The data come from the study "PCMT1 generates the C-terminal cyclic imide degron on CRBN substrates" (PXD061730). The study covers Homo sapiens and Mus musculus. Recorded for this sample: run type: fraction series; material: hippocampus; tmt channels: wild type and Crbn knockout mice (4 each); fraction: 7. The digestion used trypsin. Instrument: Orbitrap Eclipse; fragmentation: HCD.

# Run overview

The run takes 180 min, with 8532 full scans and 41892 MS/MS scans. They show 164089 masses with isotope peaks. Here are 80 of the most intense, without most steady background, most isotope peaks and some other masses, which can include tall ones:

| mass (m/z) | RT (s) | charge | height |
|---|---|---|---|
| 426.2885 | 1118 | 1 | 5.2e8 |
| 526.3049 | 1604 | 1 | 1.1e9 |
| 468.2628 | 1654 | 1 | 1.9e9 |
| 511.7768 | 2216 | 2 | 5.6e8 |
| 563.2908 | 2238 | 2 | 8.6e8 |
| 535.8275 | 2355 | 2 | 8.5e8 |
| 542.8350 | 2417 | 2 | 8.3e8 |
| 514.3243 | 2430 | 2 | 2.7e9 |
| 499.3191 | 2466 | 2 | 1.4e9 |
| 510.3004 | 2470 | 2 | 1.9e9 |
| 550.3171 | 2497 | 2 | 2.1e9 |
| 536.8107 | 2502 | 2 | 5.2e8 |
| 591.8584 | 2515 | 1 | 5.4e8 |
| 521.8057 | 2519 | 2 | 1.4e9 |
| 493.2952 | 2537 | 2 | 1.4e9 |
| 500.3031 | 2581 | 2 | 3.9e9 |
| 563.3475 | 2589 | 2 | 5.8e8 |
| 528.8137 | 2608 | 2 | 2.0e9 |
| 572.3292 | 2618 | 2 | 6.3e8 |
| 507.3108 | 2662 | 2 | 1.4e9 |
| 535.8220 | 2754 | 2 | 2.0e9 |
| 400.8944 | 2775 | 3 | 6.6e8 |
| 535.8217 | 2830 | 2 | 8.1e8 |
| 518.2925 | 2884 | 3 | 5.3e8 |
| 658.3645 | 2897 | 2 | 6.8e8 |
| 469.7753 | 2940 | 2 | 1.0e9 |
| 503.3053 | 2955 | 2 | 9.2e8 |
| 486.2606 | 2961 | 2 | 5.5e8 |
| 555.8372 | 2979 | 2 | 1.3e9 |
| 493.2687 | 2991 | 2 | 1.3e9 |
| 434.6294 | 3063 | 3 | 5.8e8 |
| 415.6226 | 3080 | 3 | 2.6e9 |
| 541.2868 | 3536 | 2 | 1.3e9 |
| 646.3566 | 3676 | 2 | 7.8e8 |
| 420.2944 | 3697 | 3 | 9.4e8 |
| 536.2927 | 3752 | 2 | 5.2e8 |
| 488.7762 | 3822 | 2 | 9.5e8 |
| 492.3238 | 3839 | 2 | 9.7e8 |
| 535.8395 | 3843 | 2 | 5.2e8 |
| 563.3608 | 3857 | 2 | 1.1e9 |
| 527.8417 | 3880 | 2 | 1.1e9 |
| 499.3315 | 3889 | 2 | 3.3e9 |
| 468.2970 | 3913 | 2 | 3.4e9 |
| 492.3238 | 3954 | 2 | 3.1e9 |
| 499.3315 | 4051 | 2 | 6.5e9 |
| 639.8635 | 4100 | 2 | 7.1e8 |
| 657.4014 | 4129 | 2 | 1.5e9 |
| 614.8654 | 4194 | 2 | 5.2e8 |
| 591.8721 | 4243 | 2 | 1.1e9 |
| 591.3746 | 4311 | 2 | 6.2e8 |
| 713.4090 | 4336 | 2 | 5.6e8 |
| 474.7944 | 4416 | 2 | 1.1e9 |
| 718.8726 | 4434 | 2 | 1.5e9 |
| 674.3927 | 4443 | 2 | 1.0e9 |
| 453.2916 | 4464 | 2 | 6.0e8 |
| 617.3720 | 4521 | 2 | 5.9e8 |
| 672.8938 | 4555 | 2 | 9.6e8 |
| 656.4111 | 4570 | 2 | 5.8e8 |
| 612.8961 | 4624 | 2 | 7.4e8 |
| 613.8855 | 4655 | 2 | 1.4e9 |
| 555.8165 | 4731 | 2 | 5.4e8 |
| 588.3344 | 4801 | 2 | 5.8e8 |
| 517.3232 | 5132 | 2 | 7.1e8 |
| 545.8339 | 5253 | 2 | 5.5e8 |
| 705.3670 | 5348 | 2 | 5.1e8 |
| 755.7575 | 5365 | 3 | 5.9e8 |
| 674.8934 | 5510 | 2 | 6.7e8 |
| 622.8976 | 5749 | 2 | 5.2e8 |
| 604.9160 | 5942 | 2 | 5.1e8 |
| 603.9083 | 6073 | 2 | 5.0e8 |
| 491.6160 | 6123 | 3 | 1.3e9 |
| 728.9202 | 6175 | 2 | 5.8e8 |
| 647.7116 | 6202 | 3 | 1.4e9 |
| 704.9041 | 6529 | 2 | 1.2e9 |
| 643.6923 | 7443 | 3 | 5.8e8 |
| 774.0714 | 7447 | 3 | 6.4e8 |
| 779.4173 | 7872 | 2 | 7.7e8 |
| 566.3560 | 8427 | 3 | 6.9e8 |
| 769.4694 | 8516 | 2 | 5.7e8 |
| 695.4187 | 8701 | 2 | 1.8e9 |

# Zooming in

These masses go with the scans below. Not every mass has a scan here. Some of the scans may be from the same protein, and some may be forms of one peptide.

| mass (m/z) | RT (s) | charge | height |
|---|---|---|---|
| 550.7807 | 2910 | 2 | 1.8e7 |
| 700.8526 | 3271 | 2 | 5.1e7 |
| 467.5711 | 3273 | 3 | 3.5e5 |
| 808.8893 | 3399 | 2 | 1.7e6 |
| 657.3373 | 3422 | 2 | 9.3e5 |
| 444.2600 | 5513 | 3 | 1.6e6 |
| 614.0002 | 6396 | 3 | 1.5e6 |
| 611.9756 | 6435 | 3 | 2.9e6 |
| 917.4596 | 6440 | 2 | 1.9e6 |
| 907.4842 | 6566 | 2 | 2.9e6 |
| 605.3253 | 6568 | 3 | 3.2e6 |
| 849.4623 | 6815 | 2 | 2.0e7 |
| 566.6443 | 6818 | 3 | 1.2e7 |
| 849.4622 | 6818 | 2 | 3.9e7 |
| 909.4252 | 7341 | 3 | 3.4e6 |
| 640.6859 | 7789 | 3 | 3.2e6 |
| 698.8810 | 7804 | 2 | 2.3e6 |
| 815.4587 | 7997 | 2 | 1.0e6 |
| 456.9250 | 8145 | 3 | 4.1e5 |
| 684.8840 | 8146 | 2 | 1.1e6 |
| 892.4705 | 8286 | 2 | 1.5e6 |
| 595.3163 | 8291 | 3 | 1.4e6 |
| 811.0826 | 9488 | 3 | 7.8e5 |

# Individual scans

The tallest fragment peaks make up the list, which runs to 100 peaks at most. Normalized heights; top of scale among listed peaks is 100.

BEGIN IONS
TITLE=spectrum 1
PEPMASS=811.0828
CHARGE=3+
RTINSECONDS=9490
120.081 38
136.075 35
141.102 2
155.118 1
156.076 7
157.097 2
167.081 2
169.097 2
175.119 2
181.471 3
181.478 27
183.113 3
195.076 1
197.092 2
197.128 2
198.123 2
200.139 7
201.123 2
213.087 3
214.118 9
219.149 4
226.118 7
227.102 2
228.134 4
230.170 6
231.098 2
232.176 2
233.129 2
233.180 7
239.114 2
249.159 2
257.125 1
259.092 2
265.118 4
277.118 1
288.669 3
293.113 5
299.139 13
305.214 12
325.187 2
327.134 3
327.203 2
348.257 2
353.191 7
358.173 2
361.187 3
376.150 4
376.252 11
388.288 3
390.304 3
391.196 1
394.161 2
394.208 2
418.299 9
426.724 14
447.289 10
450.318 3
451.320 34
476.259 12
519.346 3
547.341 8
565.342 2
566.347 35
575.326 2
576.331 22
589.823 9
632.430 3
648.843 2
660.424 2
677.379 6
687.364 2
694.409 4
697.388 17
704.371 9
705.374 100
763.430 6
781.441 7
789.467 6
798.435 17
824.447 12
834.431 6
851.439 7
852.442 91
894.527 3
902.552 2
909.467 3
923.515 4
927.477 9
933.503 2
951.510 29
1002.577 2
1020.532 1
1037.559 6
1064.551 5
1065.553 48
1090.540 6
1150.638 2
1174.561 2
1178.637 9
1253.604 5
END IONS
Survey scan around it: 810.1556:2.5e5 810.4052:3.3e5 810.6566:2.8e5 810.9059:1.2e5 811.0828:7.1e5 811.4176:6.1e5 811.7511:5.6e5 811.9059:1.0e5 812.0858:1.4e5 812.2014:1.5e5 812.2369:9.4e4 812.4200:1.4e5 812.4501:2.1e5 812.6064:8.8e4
Ion assignments: 451.320 -> y1 +K[TMTpro], 566.347 -> y2 +D, 697.388 -> y3 +M, 798.435 -> y4 +T, 927.477 -> y5 +E, 1090.540 -> y6 +Y, 1253.604 -> y7 +Y, 376.252 -> b1 +[TMTpro]-A, 447.289 -> b2 +A, 576.331 -> b3 +E, 705.374 -> b4 +E, 852.442 -> b5 +F, 951.510 -> b6 +V, 1065.553 -> b7 +N, 1178.637 -> b8 +I, 909.467 -> y5-H2O, 687.364 -> b4-H2O, 834.431 -> b5-H2O, 933.503 -> b6-H2O, 348.257 -> a1, 677.379 -> a4, 824.447 -> a5, 923.515 -> a6, 1037.559 -> a7, 1150.638 -> a8, 200.139 -> internal NI-CO, 213.087 -> internal ET-H2O, 214.118 -> internal VN, 228.134 -> internal NI, 231.098 -> internal ET, 259.092 -> internal EE, 265.118 -> internal YE-CO, 277.118 -> internal EF, 293.113 -> internal YE, 299.139 -> internal YY-CO, 327.134 -> internal YY, 327.203 -> internal VNI, 361.187 -> internal FVN, 376.150 -> internal YET-H2O, 391.196 -> internal NIY, 394.161 -> internal YET, 120.081 -> immonium F, 136.075 -> immonium Y, 305.214 -> cleaved tag
Peptide: [TMTpro]-AAEEFVNIYYETMDK[TMTpro] (prob. 99%)

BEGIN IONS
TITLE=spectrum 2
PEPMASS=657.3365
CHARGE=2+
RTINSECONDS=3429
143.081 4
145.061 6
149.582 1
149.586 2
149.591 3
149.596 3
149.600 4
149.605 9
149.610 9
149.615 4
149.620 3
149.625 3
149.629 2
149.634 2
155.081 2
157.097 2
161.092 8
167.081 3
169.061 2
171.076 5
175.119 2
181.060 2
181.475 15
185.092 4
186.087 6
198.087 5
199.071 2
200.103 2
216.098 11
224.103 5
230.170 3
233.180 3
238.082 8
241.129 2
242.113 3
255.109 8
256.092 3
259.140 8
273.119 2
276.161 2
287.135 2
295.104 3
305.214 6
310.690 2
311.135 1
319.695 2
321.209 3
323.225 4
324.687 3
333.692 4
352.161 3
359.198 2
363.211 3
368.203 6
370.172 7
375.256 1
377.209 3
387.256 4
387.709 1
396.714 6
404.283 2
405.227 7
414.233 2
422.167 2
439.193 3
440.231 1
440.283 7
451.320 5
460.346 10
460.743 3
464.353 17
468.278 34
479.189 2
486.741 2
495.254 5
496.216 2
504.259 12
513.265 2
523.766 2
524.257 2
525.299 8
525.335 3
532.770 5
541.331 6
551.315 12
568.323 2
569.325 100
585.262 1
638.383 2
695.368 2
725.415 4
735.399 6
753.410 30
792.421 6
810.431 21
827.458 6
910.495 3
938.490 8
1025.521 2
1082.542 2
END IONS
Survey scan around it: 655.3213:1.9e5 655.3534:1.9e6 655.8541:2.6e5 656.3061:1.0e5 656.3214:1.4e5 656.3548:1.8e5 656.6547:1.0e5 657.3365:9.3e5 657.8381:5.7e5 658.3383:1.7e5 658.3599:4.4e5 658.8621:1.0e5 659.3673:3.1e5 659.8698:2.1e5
Ion assignments: 161.092 -> y2 +AA, 468.278 -> b1 +[TMTpro]-Y, 569.325 -> b2 +T, 753.410 -> b4 +PS, 810.431 -> b5 +G, 938.490 -> b6 +Q, 1025.521 -> b7 +S, 1082.542 -> b8 +G, 143.081 -> y2-H2O, 551.315 -> b2-H2O, 735.399 -> b4-H2O, 792.421 -> b5-H2O, 440.283 -> a1, 541.331 -> a2, 638.383 -> a3, 725.415 -> a4, 910.495 -> a6, 145.061 -> internal SG, 157.097 -> internal PS-CO, 167.081 -> internal PS-H2O, 185.092 -> internal PS, 186.087 -> internal GQ, 198.087 -> internal QS-H2O, 200.103 -> internal GAA, 216.098 -> internal QS, 224.103 -> internal PSG-H2O, 242.113 -> internal PSG, 255.109 -> internal SGQ-H2O, 273.119 -> internal SGQ, 287.135 -> internal SGAA, 370.172 -> internal PSGQ, 305.214 -> cleaved tag
Peptide: [TMTpro]-YTPSGQSGAAA (prob. 99%)

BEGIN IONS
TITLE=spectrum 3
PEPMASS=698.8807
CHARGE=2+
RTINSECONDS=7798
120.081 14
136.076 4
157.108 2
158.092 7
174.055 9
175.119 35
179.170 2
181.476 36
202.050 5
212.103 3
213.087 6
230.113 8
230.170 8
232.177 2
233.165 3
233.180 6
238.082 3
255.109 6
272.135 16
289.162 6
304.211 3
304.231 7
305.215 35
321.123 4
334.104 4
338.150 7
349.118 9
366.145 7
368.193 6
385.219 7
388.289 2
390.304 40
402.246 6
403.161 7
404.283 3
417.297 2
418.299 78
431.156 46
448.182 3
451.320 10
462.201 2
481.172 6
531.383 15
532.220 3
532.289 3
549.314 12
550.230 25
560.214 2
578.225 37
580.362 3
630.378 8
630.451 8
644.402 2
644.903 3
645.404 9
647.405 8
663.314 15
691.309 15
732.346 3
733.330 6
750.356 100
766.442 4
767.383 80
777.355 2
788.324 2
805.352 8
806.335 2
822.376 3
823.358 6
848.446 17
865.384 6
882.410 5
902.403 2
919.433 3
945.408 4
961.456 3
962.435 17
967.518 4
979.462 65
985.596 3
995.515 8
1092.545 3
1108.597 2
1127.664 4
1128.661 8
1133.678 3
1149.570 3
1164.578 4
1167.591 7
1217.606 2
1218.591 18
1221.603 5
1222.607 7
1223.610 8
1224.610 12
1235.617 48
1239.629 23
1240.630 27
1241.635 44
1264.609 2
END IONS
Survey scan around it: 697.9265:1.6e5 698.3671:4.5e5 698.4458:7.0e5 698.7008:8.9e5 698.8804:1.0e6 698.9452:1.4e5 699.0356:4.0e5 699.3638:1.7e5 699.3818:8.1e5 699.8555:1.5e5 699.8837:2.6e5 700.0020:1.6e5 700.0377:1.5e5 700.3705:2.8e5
Ion assignments: 175.119 -> y1 +R, 289.162 -> y2 +N, 402.246 -> y3 +L, 549.314 -> y4 +F, 767.383 -> y5 +W[Dioxidation], 882.410 -> y6 +D, 979.462 -> y7 +P, 418.299 -> b1 +[TMTpro]-I, 630.378 -> b3 +PD, 848.446 -> b4 +W[Dioxidation], 995.515 -> b5 +F, 1108.597 -> b6 +L, 157.108 -> y1-H2O, 158.092 -> y1-NH3, 272.135 -> y2-NH3, 385.219 -> y3-NH3, 532.289 -> y4-NH3, 750.356 -> y5-NH3, 865.384 -> y6-NH3, 961.456 -> y7-H2O, 962.435 -> y7-NH3, 390.304 -> a1, 967.518 -> a5, 213.087 -> internal PD, 334.104 -> internal DW[Dioxidation], 338.150 -> internal W[Dioxidation]F-CO, 366.145 -> internal W[Dioxidation]F, 431.156 -> internal PDW[Dioxidation], 481.172 -> internal DW[Dioxidation]F, 578.225 -> internal PDW[Dioxidation]F, 691.309 -> internal PDW[Dioxidation]FL, 805.352 -> internal PDW[Dioxidation]FLN, 120.081 -> immonium F, 305.215 -> cleaved tag
Peptide: [TMTpro]-IPDW[Dioxidation]FLNR (prob. 90%)

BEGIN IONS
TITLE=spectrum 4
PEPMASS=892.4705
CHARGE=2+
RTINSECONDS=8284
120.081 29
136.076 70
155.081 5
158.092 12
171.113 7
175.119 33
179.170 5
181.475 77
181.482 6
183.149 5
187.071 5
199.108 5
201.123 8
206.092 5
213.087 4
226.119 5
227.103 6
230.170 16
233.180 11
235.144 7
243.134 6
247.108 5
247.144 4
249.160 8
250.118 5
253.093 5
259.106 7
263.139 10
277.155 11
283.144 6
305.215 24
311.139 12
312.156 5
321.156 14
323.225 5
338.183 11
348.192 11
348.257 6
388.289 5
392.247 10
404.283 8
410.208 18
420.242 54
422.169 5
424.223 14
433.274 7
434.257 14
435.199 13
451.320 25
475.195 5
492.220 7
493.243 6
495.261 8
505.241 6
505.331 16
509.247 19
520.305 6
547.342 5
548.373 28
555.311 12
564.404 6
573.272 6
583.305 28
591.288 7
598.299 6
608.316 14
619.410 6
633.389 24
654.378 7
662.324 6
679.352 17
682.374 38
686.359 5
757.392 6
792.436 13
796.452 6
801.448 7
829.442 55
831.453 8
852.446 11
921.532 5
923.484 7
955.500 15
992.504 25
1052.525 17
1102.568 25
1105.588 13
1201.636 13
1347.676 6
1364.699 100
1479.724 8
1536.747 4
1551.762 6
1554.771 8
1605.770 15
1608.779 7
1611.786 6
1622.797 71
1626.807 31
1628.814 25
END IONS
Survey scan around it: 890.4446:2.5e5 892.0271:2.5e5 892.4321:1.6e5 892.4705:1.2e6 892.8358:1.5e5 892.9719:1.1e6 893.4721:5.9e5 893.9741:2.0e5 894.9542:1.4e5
Ion assignments: 175.119 -> y1 +R, 338.183 -> y2 +Y, 509.247 -> y4 +GN, 608.316 -> y5 +V, 679.352 -> y6 +A, 792.436 -> y7 +L, 955.500 -> y8 +Y, 1102.568 -> y9 +F, 1201.636 -> y10 +V, 1364.699 -> y11 +Y, 420.242 -> b1 +[TMTpro]-D, 583.305 -> b2 +Y, 682.374 -> b3 +V, 829.442 -> b4 +F, 992.504 -> b5 +Y, 1105.588 -> b6 +L, 158.092 -> y1-NH3, 321.156 -> y2-NH3, 435.199 -> y3-NH3, 492.220 -> y4-NH3, 591.288 -> y5-NH3, 662.324 -> y6-NH3, 1347.676 -> y11-NH3, 392.247 -> a1, 555.311 -> a2, 654.378 -> a3, 801.448 -> a4, 171.113 -> internal AV, 235.144 -> internal YV-CO, 247.144 -> internal VF, 249.160 -> internal YL-CO, 263.139 -> internal YV, 277.155 -> internal YL, 283.144 -> internal FY-CO, 311.139 -> internal FY, 348.192 -> internal YLA, 410.208 -> internal YVF, 424.223 -> internal FYL, 495.261 -> internal FYLA, 573.272 -> internal YVFY, 120.081 -> immonium F, 136.076 -> immonium Y, 305.215 -> cleaved tag
Peptide: [TMTpro]-DYVFYLAVGNYR (prob. 99%)

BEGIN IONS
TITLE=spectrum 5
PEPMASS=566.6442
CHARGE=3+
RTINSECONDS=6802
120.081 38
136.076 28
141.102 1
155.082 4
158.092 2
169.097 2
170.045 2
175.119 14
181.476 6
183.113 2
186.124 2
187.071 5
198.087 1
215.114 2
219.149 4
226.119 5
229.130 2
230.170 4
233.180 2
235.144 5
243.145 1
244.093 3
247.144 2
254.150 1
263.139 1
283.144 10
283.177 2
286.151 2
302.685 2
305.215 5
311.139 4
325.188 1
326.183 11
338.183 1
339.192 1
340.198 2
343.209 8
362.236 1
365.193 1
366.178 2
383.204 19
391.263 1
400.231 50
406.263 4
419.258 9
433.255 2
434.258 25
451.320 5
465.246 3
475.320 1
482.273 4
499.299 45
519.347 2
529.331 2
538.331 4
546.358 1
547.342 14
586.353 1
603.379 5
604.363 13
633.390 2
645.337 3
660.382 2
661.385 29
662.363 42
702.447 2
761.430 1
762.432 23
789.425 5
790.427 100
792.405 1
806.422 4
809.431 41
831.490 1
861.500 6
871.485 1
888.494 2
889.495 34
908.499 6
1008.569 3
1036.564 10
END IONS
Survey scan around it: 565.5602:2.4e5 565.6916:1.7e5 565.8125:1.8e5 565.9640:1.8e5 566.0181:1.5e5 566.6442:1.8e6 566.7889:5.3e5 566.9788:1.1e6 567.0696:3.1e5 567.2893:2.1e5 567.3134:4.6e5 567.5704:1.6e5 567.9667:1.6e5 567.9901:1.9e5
Ion assignments: 175.119 -> y1 +R, 343.209 -> y3 +PA, 400.231 -> y4 +G, 499.299 -> y5 +V, 662.363 -> y6 +Y, 809.431 -> y7 +F, 908.499 -> y8 +V, 434.258 -> b1 +[TMTpro]-E, 547.342 -> b2 +L, 604.363 -> b3 +G, 661.385 -> b4 +G, 790.427 -> b5 +E, 889.495 -> b6 +V, 1036.564 -> b7 +F, 158.092 -> y1-NH3, 229.130 -> y2-NH3, 326.183 -> y3-NH3, 383.204 -> y4-NH3, 482.273 -> y5-NH3, 645.337 -> y6-NH3, 792.405 -> y7-NH3, 529.331 -> b2-H2O, 586.353 -> b3-H2O, 871.485 -> b6-H2O, 406.263 -> a1, 519.347 -> a2, 633.390 -> a4, 762.432 -> a5, 861.500 -> a6, 1008.569 -> a7, 141.102 -> internal PA-CO, 155.082 -> internal GP, 169.097 -> internal PA, 187.071 -> internal GE, 219.149 -> internal VF-CO, 226.119 -> internal GPA, 235.144 -> internal YV-CO, 244.093 -> internal GGE, 247.144 -> internal VF, 254.150 -> internal VGP, 263.139 -> internal YV, 283.144 -> internal FY-CO, 311.139 -> internal FY, 325.188 -> internal VGPA, 120.081 -> immonium F, 136.076 -> immonium Y, 305.215 -> cleaved tag
Peptide: [TMTpro]-ELGGEVFYVGPAR (prob. 99%)

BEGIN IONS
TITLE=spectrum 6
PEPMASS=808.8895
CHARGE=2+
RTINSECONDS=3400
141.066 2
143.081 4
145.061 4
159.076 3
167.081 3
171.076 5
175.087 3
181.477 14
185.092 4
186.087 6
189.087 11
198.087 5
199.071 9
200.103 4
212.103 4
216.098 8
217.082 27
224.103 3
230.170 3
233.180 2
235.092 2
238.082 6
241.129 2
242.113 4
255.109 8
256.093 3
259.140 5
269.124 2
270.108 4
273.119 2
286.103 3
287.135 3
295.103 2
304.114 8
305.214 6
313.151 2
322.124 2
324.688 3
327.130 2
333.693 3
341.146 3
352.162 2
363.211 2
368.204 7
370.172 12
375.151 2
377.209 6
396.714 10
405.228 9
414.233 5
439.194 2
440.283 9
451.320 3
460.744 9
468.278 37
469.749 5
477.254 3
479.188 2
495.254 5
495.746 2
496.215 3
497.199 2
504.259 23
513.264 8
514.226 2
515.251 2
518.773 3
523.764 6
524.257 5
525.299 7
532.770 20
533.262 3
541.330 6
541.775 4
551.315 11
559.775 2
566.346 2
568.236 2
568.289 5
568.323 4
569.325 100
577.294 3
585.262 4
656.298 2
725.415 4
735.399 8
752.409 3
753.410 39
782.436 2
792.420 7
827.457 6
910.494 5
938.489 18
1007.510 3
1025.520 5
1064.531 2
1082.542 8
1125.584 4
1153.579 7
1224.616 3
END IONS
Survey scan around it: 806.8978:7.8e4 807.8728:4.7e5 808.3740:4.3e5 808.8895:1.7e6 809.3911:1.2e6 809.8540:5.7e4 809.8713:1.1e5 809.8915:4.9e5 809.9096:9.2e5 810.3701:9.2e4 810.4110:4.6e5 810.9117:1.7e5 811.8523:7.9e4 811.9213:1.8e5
Compared with scan 2, the neutral mass is about 303.11 Da heavier. Recurring here: scan 2's b1, b2, b4, b6, b7 and b8.
Ion assignments: 235.092 -> y2 +ES, 322.124 -> y3 +S, 468.278 -> b1 +[TMTpro]-Y, 569.325 -> b2 +T, 753.410 -> b4 +PS, 938.489 -> b6 +GQ, 1025.520 -> b7 +S, 1082.542 -> b8 +G, 1153.579 -> b9 +A, 1224.616 -> b10 +A, 217.082 -> y2-H2O, 304.114 -> y3-H2O, 375.151 -> y4-H2O, 551.315 -> b2-H2O, 735.399 -> b4-H2O, 792.420 -> b5-H2O, 1007.510 -> b7-H2O, 1064.531 -> b8-H2O, 440.283 -> a1, 541.330 -> a2, 725.415 -> a4, 910.494 -> a6, 1125.584 -> a9, 141.066 -> internal AS-H2O, 143.081 -> internal AA, 145.061 -> internal SG, 159.076 -> internal AS, 167.081 -> internal PS-H2O, 185.092 -> internal PS, 186.087 -> internal GQ, 198.087 -> internal QS-H2O, 200.103 -> internal GAA, 216.098 -> internal QS, 224.103 -> internal PSG-H2O, 242.113 -> internal PSG, 255.109 -> internal SGQ-H2O, 273.119 -> internal SGQ, 287.135 -> internal SGAA, 370.172 -> internal PSGQ, 514.226 -> internal PSGQSG, 305.214 -> cleaved tag
Peptide: [TMTpro]-YTPSGQSGAAASES (prob. 99%)

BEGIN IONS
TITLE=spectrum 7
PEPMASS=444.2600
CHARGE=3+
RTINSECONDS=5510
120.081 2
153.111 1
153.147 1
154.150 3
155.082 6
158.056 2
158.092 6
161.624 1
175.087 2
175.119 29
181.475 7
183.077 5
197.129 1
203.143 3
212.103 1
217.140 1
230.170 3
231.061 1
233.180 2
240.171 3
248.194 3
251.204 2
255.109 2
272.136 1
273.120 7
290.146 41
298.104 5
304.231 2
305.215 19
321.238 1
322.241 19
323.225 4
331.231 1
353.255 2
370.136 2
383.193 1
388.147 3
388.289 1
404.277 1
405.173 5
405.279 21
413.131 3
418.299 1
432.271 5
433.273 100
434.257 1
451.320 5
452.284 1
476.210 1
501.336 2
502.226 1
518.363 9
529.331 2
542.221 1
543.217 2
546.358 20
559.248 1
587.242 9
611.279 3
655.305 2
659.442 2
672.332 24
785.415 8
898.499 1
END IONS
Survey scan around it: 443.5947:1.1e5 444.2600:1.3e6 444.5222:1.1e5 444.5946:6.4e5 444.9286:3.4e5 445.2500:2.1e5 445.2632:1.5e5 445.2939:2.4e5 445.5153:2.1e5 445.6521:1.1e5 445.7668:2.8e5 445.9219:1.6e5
Ion assignments: 175.119 -> y1 +R, 290.146 -> y2 +D, 405.173 -> y3 +D, 476.210 -> y4 +A, 559.248 -> y5 +T[Dehydrated], 672.332 -> y6 +L, 785.415 -> y7 +L, 898.499 -> y8 +L, 433.273 -> b1 +[TMTpro]-Q, 546.358 -> b2 +L, 659.442 -> b3 +L, 158.092 -> y1-NH3, 272.136 -> y2-H2O, 273.120 -> y2-NH3, 388.147 -> y3-NH3, 542.221 -> y5-NH3, 655.305 -> y6-NH3, 529.331 -> b2-NH3, 405.279 -> a1, 518.363 -> a2, 155.082 -> internal T[Dehydrated]A, 197.129 -> internal LT[Dehydrated], 231.061 -> internal DD, 383.193 -> internal LT[Dehydrated]AD, 305.215 -> cleaved tag
Peptide: [TMTpro]-QLLLT[Dehydrated]ADDR (prob. 90%)

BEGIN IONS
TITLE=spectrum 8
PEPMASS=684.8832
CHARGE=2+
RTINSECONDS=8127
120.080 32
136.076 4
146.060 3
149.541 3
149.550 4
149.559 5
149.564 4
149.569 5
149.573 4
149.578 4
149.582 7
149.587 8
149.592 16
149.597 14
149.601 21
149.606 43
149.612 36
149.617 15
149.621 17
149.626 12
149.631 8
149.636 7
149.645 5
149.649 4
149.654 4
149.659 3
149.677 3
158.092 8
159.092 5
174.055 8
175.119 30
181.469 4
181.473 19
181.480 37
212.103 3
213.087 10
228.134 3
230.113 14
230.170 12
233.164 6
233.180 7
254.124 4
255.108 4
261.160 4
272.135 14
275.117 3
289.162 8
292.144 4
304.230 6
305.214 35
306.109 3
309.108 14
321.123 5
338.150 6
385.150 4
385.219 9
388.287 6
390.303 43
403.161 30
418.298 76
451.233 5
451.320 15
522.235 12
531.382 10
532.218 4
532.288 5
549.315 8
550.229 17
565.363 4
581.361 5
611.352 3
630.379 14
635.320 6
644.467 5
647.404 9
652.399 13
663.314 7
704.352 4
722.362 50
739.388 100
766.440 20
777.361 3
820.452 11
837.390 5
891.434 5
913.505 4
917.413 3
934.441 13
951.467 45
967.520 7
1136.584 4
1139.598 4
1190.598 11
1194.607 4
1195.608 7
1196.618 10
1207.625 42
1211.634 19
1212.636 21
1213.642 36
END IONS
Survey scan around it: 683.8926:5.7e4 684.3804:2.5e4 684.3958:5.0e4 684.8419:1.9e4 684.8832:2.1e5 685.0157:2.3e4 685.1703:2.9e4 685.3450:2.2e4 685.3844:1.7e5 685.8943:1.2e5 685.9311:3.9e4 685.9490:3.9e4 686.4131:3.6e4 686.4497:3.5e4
Against scan 3, this peptide measures about 28.00 Da lighter. The peaks in common include scan 3's b1, b3, y1, y2 and y4. Moved by the same mass: that scan's b4 to 820.452, b5 to 967.520, y5 to 739.388, y7 to 951.467.
Ion assignments: 175.119 -> y1 +R, 289.162 -> y2 +N, 549.315 -> y4 +FL, 739.388 -> y5 +W[Trp->Kynurenin], 951.467 -> y7 +PD, 418.298 -> b1 +[TMTpro]-I, 630.379 -> b3 +PD, 820.452 -> b4 +W[Trp->Kynurenin], 967.520 -> b5 +F, 158.092 -> y1-NH3, 272.135 -> y2-NH3, 385.219 -> y3-NH3, 532.288 -> y4-NH3, 722.362 -> y5-NH3, 837.390 -> y6-NH3, 934.441 -> y7-NH3, 390.303 -> a1, 403.161 -> internal PDW[Trp->Kynurenin], 451.233 -> internal W[Trp->Kynurenin]FL, 550.229 -> internal PDW[Trp->Kynurenin]F, 663.314 -> internal PDW[Trp->Kynurenin]FL, 777.361 -> internal PDW[Trp->Kynurenin]FLN, 120.080 -> immonium F, 159.092 -> immonium W, 305.214 -> cleaved tag
Peptide: [TMTpro]-IPDW[Trp->Kynurenin]FLNR (prob. 90%)

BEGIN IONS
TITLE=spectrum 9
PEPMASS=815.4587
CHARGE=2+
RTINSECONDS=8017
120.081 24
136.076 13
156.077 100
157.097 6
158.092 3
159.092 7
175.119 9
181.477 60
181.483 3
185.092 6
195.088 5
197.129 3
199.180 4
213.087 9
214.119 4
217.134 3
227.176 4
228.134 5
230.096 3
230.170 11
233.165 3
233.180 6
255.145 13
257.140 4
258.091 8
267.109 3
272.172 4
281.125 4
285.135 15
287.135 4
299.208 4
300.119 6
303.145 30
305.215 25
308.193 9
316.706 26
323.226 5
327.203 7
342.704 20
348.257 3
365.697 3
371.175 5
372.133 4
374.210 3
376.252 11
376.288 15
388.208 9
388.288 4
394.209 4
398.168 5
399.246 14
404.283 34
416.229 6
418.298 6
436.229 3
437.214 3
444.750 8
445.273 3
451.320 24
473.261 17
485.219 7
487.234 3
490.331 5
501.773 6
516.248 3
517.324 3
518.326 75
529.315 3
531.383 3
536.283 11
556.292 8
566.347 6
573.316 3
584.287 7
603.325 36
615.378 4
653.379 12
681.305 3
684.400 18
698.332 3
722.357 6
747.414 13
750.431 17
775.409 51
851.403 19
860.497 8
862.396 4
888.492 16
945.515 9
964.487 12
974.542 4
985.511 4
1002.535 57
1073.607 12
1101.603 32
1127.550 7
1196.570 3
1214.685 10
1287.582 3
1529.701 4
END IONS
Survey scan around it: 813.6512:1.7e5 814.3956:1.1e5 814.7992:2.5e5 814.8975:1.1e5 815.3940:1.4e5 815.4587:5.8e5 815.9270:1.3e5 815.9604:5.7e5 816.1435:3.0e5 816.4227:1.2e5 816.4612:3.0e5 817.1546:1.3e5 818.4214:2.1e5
Ion assignments: 156.077 -> y1 +H, 303.145 -> y2 +F, 416.229 -> y3 +L, 529.315 -> y4 +I, 404.283 -> b1 +[TMTpro]-V, 518.326 -> b2 +N, 615.378 -> b3 +P, 775.409 -> b4 +C[Carbamidomethyl], 888.492 -> b5 +I, 945.515 -> b6 +G, 1002.535 -> b7 +G, 1101.603 -> b8 +V, 1214.685 -> b9 +I, 285.135 -> y2-H2O, 985.511 -> b7-NH3, 376.288 -> a1, 490.331 -> a2, 747.414 -> a4, 860.497 -> a5, 974.542 -> a7, 1073.607 -> a8, 157.097 -> internal GV, 199.180 -> internal IL-CO, 214.119 -> internal GGV, 227.176 -> internal IL, 228.134 -> internal IGG, 230.096 -> internal PC[Carbamidomethyl]-CO, 258.091 -> internal PC[Carbamidomethyl], 327.203 -> internal IGGV, 371.175 -> internal PC[Carbamidomethyl]I, 372.133 -> internal NPC[Carbamidomethyl], 485.219 -> internal NPC[Carbamidomethyl]I, 584.287 -> internal PC[Carbamidomethyl]IGGV, 120.081 -> immonium F, 305.215 -> cleaved tag
Peptide: [TMTpro]-VNPC[Carbamidomethyl]IGGVILFH (prob. 99%)

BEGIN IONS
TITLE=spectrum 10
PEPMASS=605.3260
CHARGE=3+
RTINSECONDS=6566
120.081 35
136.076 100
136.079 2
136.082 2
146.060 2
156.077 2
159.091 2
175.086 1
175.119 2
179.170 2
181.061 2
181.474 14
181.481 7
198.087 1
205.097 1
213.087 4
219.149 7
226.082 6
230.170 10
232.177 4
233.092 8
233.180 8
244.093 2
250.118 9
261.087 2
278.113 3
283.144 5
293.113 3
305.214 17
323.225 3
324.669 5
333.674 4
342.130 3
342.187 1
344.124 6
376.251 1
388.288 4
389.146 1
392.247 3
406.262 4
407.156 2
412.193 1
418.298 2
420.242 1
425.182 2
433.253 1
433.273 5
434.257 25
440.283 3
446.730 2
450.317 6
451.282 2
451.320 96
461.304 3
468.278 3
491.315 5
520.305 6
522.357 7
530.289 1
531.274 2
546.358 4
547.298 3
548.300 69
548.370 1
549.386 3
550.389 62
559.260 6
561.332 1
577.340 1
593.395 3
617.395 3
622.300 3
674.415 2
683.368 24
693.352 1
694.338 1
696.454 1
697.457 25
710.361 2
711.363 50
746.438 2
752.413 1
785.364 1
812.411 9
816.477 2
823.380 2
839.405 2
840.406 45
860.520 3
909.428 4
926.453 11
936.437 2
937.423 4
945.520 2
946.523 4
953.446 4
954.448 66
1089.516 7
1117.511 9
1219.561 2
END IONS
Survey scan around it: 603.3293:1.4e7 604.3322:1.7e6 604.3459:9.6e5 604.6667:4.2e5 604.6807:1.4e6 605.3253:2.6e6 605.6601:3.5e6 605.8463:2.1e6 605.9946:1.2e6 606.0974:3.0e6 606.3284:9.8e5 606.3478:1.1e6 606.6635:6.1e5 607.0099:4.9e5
Ion assignments: 451.320 -> y1 +K[TMTpro], 550.389 -> y2 +V, 697.457 -> y3 +F, 860.520 -> y4 +Y, 434.257 -> b1 +[TMTpro]-E, 548.300 -> b2 +N, 711.363 -> b3 +Y, 840.406 -> b4 +E, 954.448 -> b5 +N, 1117.511 -> b6 +Y, 530.289 -> b2-H2O, 531.274 -> b2-NH3, 693.352 -> b3-H2O, 694.338 -> b3-NH3, 823.380 -> b4-NH3, 936.437 -> b5-H2O, 937.423 -> b5-NH3, 406.262 -> a1, 520.305 -> a2, 683.368 -> a3, 812.411 -> a4, 926.453 -> a5, 1089.516 -> a6, 226.082 -> internal EN-H2O, 244.093 -> internal EN, 250.118 -> internal NY-CO, 278.113 -> internal NY, 293.113 -> internal YE, 389.146 -> internal NYE-H2O, 407.156 -> internal NYE, 425.182 -> internal NYF, 120.081 -> immonium F, 136.076 -> immonium Y, 305.214 -> cleaved tag
Peptide: [TMTpro]-ENYENYFVK[TMTpro] (prob. 99%)

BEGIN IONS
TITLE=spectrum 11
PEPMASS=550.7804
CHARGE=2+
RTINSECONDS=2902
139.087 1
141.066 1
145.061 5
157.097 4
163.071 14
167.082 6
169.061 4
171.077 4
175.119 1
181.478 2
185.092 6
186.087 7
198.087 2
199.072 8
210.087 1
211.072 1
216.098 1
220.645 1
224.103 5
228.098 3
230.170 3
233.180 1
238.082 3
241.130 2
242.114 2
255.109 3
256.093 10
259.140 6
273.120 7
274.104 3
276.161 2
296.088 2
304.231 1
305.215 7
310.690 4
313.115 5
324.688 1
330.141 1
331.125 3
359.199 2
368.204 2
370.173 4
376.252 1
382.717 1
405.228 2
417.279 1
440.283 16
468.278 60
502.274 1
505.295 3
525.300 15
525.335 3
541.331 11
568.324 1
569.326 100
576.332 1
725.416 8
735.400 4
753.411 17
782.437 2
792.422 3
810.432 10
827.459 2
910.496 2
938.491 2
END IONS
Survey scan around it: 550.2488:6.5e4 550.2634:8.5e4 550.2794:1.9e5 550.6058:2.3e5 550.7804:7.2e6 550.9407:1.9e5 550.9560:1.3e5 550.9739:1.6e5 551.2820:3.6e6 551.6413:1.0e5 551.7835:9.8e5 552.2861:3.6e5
Against scan 2, the neutral mass is about 213.11 Da lighter. Shared peaks include scan 2's b1, b2, b4, b5 and b6.
Ion assignments: 163.071 -> y2 +SG, 468.278 -> b1 +[TMTpro]-Y, 569.326 -> b2 +T, 753.411 -> b4 +PS, 810.432 -> b5 +G, 938.491 -> b6 +Q, 145.061 -> y2-H2O, 273.120 -> y3-H2O, 274.104 -> y3-NH3, 330.141 -> y4-H2O, 331.125 -> y4-NH3, 735.400 -> b4-H2O, 792.422 -> b5-H2O, 440.283 -> a1, 541.331 -> a2, 725.416 -> a4, 782.437 -> a5, 910.496 -> a6, 157.097 -> internal PS-CO, 167.082 -> internal PS-H2O, 185.092 -> internal PS, 186.087 -> internal GQ, 198.087 -> internal QS-H2O, 216.098 -> internal QS, 224.103 -> internal PSG-H2O, 242.114 -> internal PSG, 370.173 -> internal PSGQ, 305.215 -> cleaved tag
Peptide: [TMTpro]-YTPSGQSG (prob. 95%)

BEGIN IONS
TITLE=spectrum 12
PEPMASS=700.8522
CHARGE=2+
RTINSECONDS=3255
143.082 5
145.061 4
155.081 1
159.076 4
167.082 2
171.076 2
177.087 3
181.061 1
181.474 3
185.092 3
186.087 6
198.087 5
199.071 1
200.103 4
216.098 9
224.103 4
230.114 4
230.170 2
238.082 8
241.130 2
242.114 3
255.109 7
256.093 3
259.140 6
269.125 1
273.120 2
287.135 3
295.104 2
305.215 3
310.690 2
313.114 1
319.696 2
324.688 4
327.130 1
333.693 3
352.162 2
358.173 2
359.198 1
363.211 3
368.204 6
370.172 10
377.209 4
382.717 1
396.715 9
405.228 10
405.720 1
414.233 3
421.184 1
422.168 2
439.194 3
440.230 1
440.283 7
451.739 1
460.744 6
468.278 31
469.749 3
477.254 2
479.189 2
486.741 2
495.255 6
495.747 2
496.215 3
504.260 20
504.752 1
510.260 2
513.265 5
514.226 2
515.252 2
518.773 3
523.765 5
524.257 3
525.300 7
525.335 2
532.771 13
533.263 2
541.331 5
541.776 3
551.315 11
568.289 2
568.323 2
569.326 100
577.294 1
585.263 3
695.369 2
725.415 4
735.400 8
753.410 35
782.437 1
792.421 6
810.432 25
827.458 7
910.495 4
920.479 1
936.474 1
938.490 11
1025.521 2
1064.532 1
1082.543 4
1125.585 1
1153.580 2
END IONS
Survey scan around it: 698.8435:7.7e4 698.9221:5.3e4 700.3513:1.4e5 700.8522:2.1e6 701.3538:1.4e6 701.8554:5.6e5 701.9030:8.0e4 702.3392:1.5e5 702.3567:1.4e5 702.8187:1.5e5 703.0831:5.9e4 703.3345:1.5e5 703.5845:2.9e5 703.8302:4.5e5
Relative to scan 2, the neutral mass is about 87.03 Da heavier. The peaks in common include that scan's b1, b2, b4, b5, b6, b7 and b8.
Ion assignments: 177.087 -> y2 +AS, 468.278 -> b1 +[TMTpro]-Y, 569.326 -> b2 +T, 753.410 -> b4 +PS, 810.432 -> b5 +G, 938.490 -> b6 +Q, 1025.521 -> b7 +S, 1082.543 -> b8 +G, 1153.580 -> b9 +A, 159.076 -> y2-H2O, 230.114 -> y3-H2O, 358.173 -> y5-H2O, 551.315 -> b2-H2O, 735.400 -> b4-H2O, 792.421 -> b5-H2O, 920.479 -> b6-H2O, 1064.532 -> b8-H2O, 440.283 -> a1, 541.331 -> a2, 725.415 -> a4, 782.437 -> a5, 910.495 -> a6, 1125.585 -> a9, 143.082 -> internal AA, 145.061 -> internal SG, 167.082 -> internal PS-H2O, 185.092 -> internal PS, 186.087 -> internal GQ, 198.087 -> internal QS-H2O, 200.103 -> internal GAA, 216.098 -> internal QS, 224.103 -> internal PSG-H2O, 242.114 -> internal PSG, 255.109 -> internal SGQ-H2O, 273.120 -> internal SGQ, 287.135 -> internal SGAA, 370.172 -> internal PSGQ, 514.226 -> internal PSGQSG, 305.215 -> cleaved tag
Peptide: [TMTpro]-YTPSGQSGAAAS (prob. 99%)

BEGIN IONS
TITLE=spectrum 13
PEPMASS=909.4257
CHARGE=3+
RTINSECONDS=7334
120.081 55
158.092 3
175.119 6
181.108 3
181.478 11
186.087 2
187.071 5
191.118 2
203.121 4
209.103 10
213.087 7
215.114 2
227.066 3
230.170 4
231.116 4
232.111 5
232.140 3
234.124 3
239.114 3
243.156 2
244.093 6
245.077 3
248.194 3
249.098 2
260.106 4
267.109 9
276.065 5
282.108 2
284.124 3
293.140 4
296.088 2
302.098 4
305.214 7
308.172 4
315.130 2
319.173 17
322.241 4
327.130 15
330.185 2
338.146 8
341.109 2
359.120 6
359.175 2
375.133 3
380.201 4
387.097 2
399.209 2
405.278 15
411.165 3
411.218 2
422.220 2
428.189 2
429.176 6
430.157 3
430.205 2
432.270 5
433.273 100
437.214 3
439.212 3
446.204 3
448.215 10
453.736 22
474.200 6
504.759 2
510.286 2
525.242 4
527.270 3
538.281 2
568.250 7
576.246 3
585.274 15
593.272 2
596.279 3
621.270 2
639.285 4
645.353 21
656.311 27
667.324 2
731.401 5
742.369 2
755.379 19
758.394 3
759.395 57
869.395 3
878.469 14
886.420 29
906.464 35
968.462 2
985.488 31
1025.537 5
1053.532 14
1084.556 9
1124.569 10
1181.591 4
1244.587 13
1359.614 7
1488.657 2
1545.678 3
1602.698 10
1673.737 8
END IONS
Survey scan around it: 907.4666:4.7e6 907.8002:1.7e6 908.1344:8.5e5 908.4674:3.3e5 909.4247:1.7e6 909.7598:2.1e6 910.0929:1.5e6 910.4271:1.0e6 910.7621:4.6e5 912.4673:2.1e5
Ion assignments: 175.119 -> y1 +R, 232.140 -> y2 +G, 319.173 -> y3 +S, 448.215 -> y4 +E, 585.274 -> y5 +H, 293.140 -> y5²⁺, 656.311 -> y6 +A, 755.379 -> y7 +V, 886.420 -> y8 +M, 985.488 -> y9 +V, 1084.556 -> y10 +V, 1244.587 -> y11 +C[Carbamidomethyl], 1359.614 -> y12 +D, 1488.657 -> y13 +E, 1545.678 -> y14 +G, 1602.698 -> y15 +G, 1673.737 -> y16 +A, 433.273 -> b1 +[TMTpro]-Q, 645.353 -> b3 +PD, 759.395 -> b4 +N, 906.464 -> b5 +F, 1053.532 -> b6 +F, 1124.569 -> b7 +A, 1181.591 -> b8 +G, 158.092 -> y1-NH3, 215.114 -> y2-NH3, 430.205 -> y4-H2O, 568.250 -> y5-NH3, 639.285 -> y6-NH3, 869.395 -> y8-NH3, 968.462 -> y9-NH3, 742.369 -> b4-NH3, 405.278 -> a1, 731.401 -> a4, 878.469 -> a5, 1025.537 -> a6, 181.108 -> internal AH-CO, 186.087 -> internal AGG, 187.071 -> internal GE, 203.121 -> internal VM-CO, 209.103 -> internal AH, 213.087 -> internal PD, 227.066 -> internal ED-H2O, 231.116 -> internal VM, 232.111 -> internal C[Carbamidomethyl]V-CO, 239.114 -> internal HE-CO, 244.093 -> internal GGE, 245.077 -> internal ED, 249.098 -> internal HE-H2O, 260.106 -> internal C[Carbamidomethyl]V, 267.109 -> internal HE, 276.065 -> internal DC[Carbamidomethyl], 302.098 -> internal GED, 308.172 -> internal VAH, 315.130 -> internal AGGE, 327.130 -> internal PDN, 330.185 -> internal VVM, 338.146 -> internal AHE, 359.120 -> internal GGED, 359.175 -> internal C[Carbamidomethyl]VV, 375.133 -> internal DC[Carbamidomethyl]V, 411.165 -> internal HESG, 437.214 -> internal VAHE, 439.212 -> internal MVAH, 474.200 -> internal PDNF, 621.270 -> internal PDNFF, 120.081 -> immonium F, 305.214 -> cleaved tag
Peptide: [TMTpro]-QPDNFFAGGEDC[Carbamidomethyl]VVMVAHESGR (prob. 99%)

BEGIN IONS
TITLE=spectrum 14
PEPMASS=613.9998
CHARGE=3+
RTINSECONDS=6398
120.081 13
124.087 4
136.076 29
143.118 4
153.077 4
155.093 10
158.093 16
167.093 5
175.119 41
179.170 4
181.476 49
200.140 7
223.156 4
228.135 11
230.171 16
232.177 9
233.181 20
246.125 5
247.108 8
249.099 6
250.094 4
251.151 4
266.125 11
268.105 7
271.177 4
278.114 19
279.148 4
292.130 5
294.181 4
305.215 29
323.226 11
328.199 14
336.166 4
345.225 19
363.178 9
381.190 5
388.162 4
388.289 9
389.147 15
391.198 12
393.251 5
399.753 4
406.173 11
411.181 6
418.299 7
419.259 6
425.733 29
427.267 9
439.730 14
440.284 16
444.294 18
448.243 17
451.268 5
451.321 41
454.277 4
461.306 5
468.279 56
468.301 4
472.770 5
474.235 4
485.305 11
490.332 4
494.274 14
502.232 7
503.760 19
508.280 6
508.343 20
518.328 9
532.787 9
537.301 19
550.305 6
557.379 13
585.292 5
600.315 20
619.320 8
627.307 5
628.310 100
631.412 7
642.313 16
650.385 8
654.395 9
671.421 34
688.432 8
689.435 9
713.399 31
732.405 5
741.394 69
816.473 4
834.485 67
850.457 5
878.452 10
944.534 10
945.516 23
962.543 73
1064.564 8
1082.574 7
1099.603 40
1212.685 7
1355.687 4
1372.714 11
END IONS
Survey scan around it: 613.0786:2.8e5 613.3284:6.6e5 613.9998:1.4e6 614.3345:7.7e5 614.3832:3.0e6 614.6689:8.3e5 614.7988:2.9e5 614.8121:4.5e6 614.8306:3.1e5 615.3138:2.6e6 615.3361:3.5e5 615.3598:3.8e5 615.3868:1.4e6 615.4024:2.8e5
Ion assignments: 175.119 -> y1 +R, 345.225 -> y3 +GL, 444.294 -> y4 +V, 557.379 -> y5 +I, 671.421 -> y6 +N, 834.485 -> y7 +Y, 962.543 -> y8 +Q, 1099.603 -> y9 +H, 550.305 -> y9²⁺, 1212.685 -> y10 +L, 1372.714 -> y11 +C[Carbamidomethyl], 468.279 -> b1 +[TMTpro]-Y, 628.310 -> b2 +C[Carbamidomethyl], 741.394 -> b3 +L, 878.452 -> b4 +H, 439.730 -> b4²⁺, 503.760 -> b5²⁺ +Q, 585.292 -> b6²⁺ +Y, 642.313 -> b7²⁺ +N, 158.093 -> y1-NH3, 271.177 -> y2-NH3, 328.199 -> y3-NH3, 427.267 -> y4-NH3, 654.395 -> y6-NH3, 945.516 -> y8-NH3, 1082.574 -> y9-NH3, 1355.687 -> y11-NH3, 440.284 -> a1, 600.315 -> a2, 713.399 -> a3, 850.457 -> a4, 200.140 -> internal NI-CO, 223.156 -> internal LH-CO, 228.135 -> internal NI, 251.151 -> internal LH, 266.125 -> internal HQ, 278.114 -> internal YN, 292.130 -> internal QY, 391.198 -> internal YNI, 406.173 -> internal QYN, 411.181 -> internal C[Carbamidomethyl]LH, 136.076 -> immonium Y, 305.215 -> cleaved tag
Peptide: [TMTpro]-YC[Carbamidomethyl]LHQYNIVGLR (prob. 99%)

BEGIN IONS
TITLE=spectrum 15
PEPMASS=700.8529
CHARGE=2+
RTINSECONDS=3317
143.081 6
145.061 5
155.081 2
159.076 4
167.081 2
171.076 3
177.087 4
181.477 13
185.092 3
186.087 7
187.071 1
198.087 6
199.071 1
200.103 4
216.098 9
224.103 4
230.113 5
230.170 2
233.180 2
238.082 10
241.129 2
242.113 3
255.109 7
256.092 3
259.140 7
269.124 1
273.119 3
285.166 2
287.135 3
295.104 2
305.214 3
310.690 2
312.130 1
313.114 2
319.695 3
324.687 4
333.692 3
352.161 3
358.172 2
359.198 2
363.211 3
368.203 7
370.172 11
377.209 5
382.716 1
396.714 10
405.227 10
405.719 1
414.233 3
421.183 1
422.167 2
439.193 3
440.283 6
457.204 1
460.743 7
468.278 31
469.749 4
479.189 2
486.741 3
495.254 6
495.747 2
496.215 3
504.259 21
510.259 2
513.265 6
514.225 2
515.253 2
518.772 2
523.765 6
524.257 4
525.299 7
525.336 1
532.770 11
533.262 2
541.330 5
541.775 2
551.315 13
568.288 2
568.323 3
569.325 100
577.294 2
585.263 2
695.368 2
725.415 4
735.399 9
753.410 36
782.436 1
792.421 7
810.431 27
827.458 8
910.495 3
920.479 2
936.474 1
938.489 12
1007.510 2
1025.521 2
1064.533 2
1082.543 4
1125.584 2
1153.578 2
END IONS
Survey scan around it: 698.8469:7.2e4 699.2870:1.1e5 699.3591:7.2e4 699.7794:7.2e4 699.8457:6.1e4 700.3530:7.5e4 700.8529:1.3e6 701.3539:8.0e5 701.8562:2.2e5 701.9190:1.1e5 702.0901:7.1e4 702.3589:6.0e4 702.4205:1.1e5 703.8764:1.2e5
The same precursor as scan 12. The peaks in common include scan 12's b2, b4, b5, b6, b7, b8, b9 and y2.
Ion assignments: 177.087 -> y2 +AS, 468.278 -> b1 +[TMTpro]-Y, 569.325 -> b2 +T, 753.410 -> b4 +PS, 810.431 -> b5 +G, 938.489 -> b6 +Q, 1025.521 -> b7 +S, 1082.543 -> b8 +G, 1153.578 -> b9 +A, 159.076 -> y2-H2O, 230.113 -> y3-H2O, 358.172 -> y5-H2O, 551.315 -> b2-H2O, 735.399 -> b4-H2O, 792.421 -> b5-H2O, 920.479 -> b6-H2O, 1007.510 -> b7-H2O, 1064.533 -> b8-H2O, 440.283 -> a1, 541.330 -> a2, 725.415 -> a4, 782.436 -> a5, 910.495 -> a6, 1125.584 -> a9, 143.081 -> internal AA, 145.061 -> internal SG, 167.081 -> internal PS-H2O, 185.092 -> internal PS, 186.087 -> internal GQ, 198.087 -> internal QS-H2O, 200.103 -> internal GAA, 216.098 -> internal QS, 224.103 -> internal PSG-H2O, 242.113 -> internal PSG, 255.109 -> internal SGQ-H2O, 273.119 -> internal SGQ, 287.135 -> internal SGAA, 370.172 -> internal PSGQ, 457.204 -> internal PSGQS, 514.225 -> internal PSGQSG, 305.214 -> cleaved tag
Peptide: [TMTpro]-YTPSGQSGAAAS (prob. 99%)

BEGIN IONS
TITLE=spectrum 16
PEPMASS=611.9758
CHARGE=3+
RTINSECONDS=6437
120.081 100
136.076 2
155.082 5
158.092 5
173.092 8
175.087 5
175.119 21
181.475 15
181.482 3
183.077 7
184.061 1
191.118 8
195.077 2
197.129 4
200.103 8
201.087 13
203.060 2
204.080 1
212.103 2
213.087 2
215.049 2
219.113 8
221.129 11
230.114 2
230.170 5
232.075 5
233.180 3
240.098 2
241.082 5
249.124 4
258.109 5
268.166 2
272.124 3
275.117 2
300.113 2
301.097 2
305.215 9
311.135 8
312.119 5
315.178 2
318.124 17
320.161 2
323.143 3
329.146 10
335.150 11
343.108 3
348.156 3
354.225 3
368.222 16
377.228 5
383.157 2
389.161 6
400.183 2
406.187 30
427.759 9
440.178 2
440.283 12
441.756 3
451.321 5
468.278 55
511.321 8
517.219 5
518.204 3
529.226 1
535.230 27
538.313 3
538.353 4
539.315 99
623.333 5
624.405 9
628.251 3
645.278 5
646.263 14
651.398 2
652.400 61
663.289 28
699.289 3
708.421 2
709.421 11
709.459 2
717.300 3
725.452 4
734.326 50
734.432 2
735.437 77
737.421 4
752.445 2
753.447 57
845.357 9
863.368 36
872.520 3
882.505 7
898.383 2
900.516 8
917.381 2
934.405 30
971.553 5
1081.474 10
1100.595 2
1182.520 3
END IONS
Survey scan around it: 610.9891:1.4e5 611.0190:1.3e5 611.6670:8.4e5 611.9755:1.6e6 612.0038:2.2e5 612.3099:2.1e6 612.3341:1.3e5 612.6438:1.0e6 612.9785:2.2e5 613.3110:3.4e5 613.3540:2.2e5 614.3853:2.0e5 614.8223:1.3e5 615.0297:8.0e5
Ion assignments: 175.119 -> y1 +R, 335.150 -> y2 +C[Carbamidomethyl], 406.187 -> y3 +A, 535.230 -> y4 +E, 663.289 -> y5 +Q, 734.326 -> y6 +A, 863.368 -> y7 +E, 934.405 -> y8 +A, 1081.474 -> y9 +F, 1182.520 -> y10 +T, 468.278 -> b1 +[TMTpro]-Y, 539.315 -> b2 +A, 652.400 -> b3 +L, 753.447 -> b4 +T, 900.516 -> b5 +F, 971.553 -> b6 +A, 1100.595 -> b7 +E, 158.092 -> y1-NH3, 318.124 -> y2-NH3, 389.161 -> y3-NH3, 517.219 -> y4-H2O, 518.204 -> y4-NH3, 645.278 -> y5-H2O, 646.263 -> y5-NH3, 323.143 -> y5-H2O²⁺, 717.300 -> y6-NH3, 845.357 -> y7-H2O, 917.381 -> y8-NH3, 735.437 -> b4-H2O, 882.505 -> b5-H2O, 440.283 -> a1, 511.321 -> a2, 624.405 -> a3, 725.452 -> a4, 872.520 -> a5, 173.092 -> internal AE-CO, 183.077 -> internal AE-H2O, 191.118 -> internal FA-CO, 200.103 -> internal AQ, 201.087 -> internal AE, 204.080 -> internal AC[Carbamidomethyl]-CO, 219.113 -> internal FA, 221.129 -> internal TF-CO, 230.114 -> internal QE-CO, 232.075 -> internal AC[Carbamidomethyl], 240.098 -> internal QE-H2O, 249.124 -> internal TF, 258.109 -> internal QE, 272.124 -> internal AEA, 311.135 -> internal EAQ-H2O, 320.161 -> internal TFA, 329.146 -> internal EAQ, 348.156 -> internal FAE, 400.183 -> internal AEAQ, 120.081 -> immonium F, 136.076 -> immonium Y, 305.215 -> cleaved tag
Peptide: [TMTpro]-YALTFAEAQEAC[Carbamidomethyl]R (prob. 99%)

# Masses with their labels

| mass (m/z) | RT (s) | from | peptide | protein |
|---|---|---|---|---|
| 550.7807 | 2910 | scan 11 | [TMTpro]-YTPSGQSG | Aldoa |
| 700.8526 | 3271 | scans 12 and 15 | [TMTpro]-YTPSGQSGAAAS | Aldoa |
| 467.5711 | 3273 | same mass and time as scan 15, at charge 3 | [TMTpro]-YTPSGQSGAAAS | Aldoa |
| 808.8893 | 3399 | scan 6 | [TMTpro]-YTPSGQSGAAASES | Aldoa |
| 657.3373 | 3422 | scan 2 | [TMTpro]-YTPSGQSGAAA | Aldoa |
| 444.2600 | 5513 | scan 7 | [TMTpro]-QLLLT[Dehydrated]ADDR | Aldoa |
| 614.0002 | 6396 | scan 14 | [TMTpro]-YC[Carbamidomethyl]LHQYNIVGLR | Mccc1 |
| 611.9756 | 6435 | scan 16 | [TMTpro]-YALTFAEAQEAC[Carbamidomethyl]R | Ncan |
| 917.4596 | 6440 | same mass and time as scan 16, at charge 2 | [TMTpro]-YALTFAEAQEAC[Carbamidomethyl]R | Ncan |
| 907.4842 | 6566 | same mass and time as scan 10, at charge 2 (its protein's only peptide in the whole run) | [TMTpro]-ENYENYFVK[TMTpro] | Qrsl1 (rests on one peptide) |
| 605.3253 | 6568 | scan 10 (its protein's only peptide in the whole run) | [TMTpro]-ENYENYFVK[TMTpro] | Qrsl1 (rests on one peptide) |
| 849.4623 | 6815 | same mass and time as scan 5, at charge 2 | [TMTpro]-ELGGEVFYVGPAR | Ncan |
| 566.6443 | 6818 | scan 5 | [TMTpro]-ELGGEVFYVGPAR | Ncan |
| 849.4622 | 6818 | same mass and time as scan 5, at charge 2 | [TMTpro]-ELGGEVFYVGPAR | Ncan |
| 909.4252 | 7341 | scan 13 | [TMTpro]-QPDNFFAGGEDC[Carbamidomethyl]VVMVAHESGR | Ncan |
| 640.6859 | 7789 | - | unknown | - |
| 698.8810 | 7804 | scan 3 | [TMTpro]-IPDW[Dioxidation]FLNR | Rps18 |
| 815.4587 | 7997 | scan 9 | [TMTpro]-VNPC[Carbamidomethyl]IGGVILFH | Aldoa |
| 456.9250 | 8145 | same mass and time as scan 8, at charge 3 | [TMTpro]-IPDW[Trp->Kynurenin]FLNR | Rps18 |
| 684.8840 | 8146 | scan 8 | [TMTpro]-IPDW[Trp->Kynurenin]FLNR | Rps18 |
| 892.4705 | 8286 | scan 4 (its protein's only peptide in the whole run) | [TMTpro]-DYVFYLAVGNYR | Fis1 (rests on one peptide) |
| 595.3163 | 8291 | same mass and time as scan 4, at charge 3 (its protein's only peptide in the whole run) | [TMTpro]-DYVFYLAVGNYR | Fis1 (rests on one peptide) |
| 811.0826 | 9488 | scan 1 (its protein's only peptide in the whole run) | [TMTpro]-AAEEFVNIYYETMDK[TMTpro] | Nxt2 (rests on one peptide) |

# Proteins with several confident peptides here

- Scans 2, 6, 7, 9, 11, 12 and 15: 6 peptides of Fructose-bisphosphate aldolase A (Aldoa, P05064). These scans cover residues 61-81 and 343-356 of its 364 residues.
- Scans 5, 13 and 16: 3 peptides of Neurocan core protein (Ncan, P55066). These scans cover residues 170-182, 256-268 and 1125-1146 of its 1268 residues.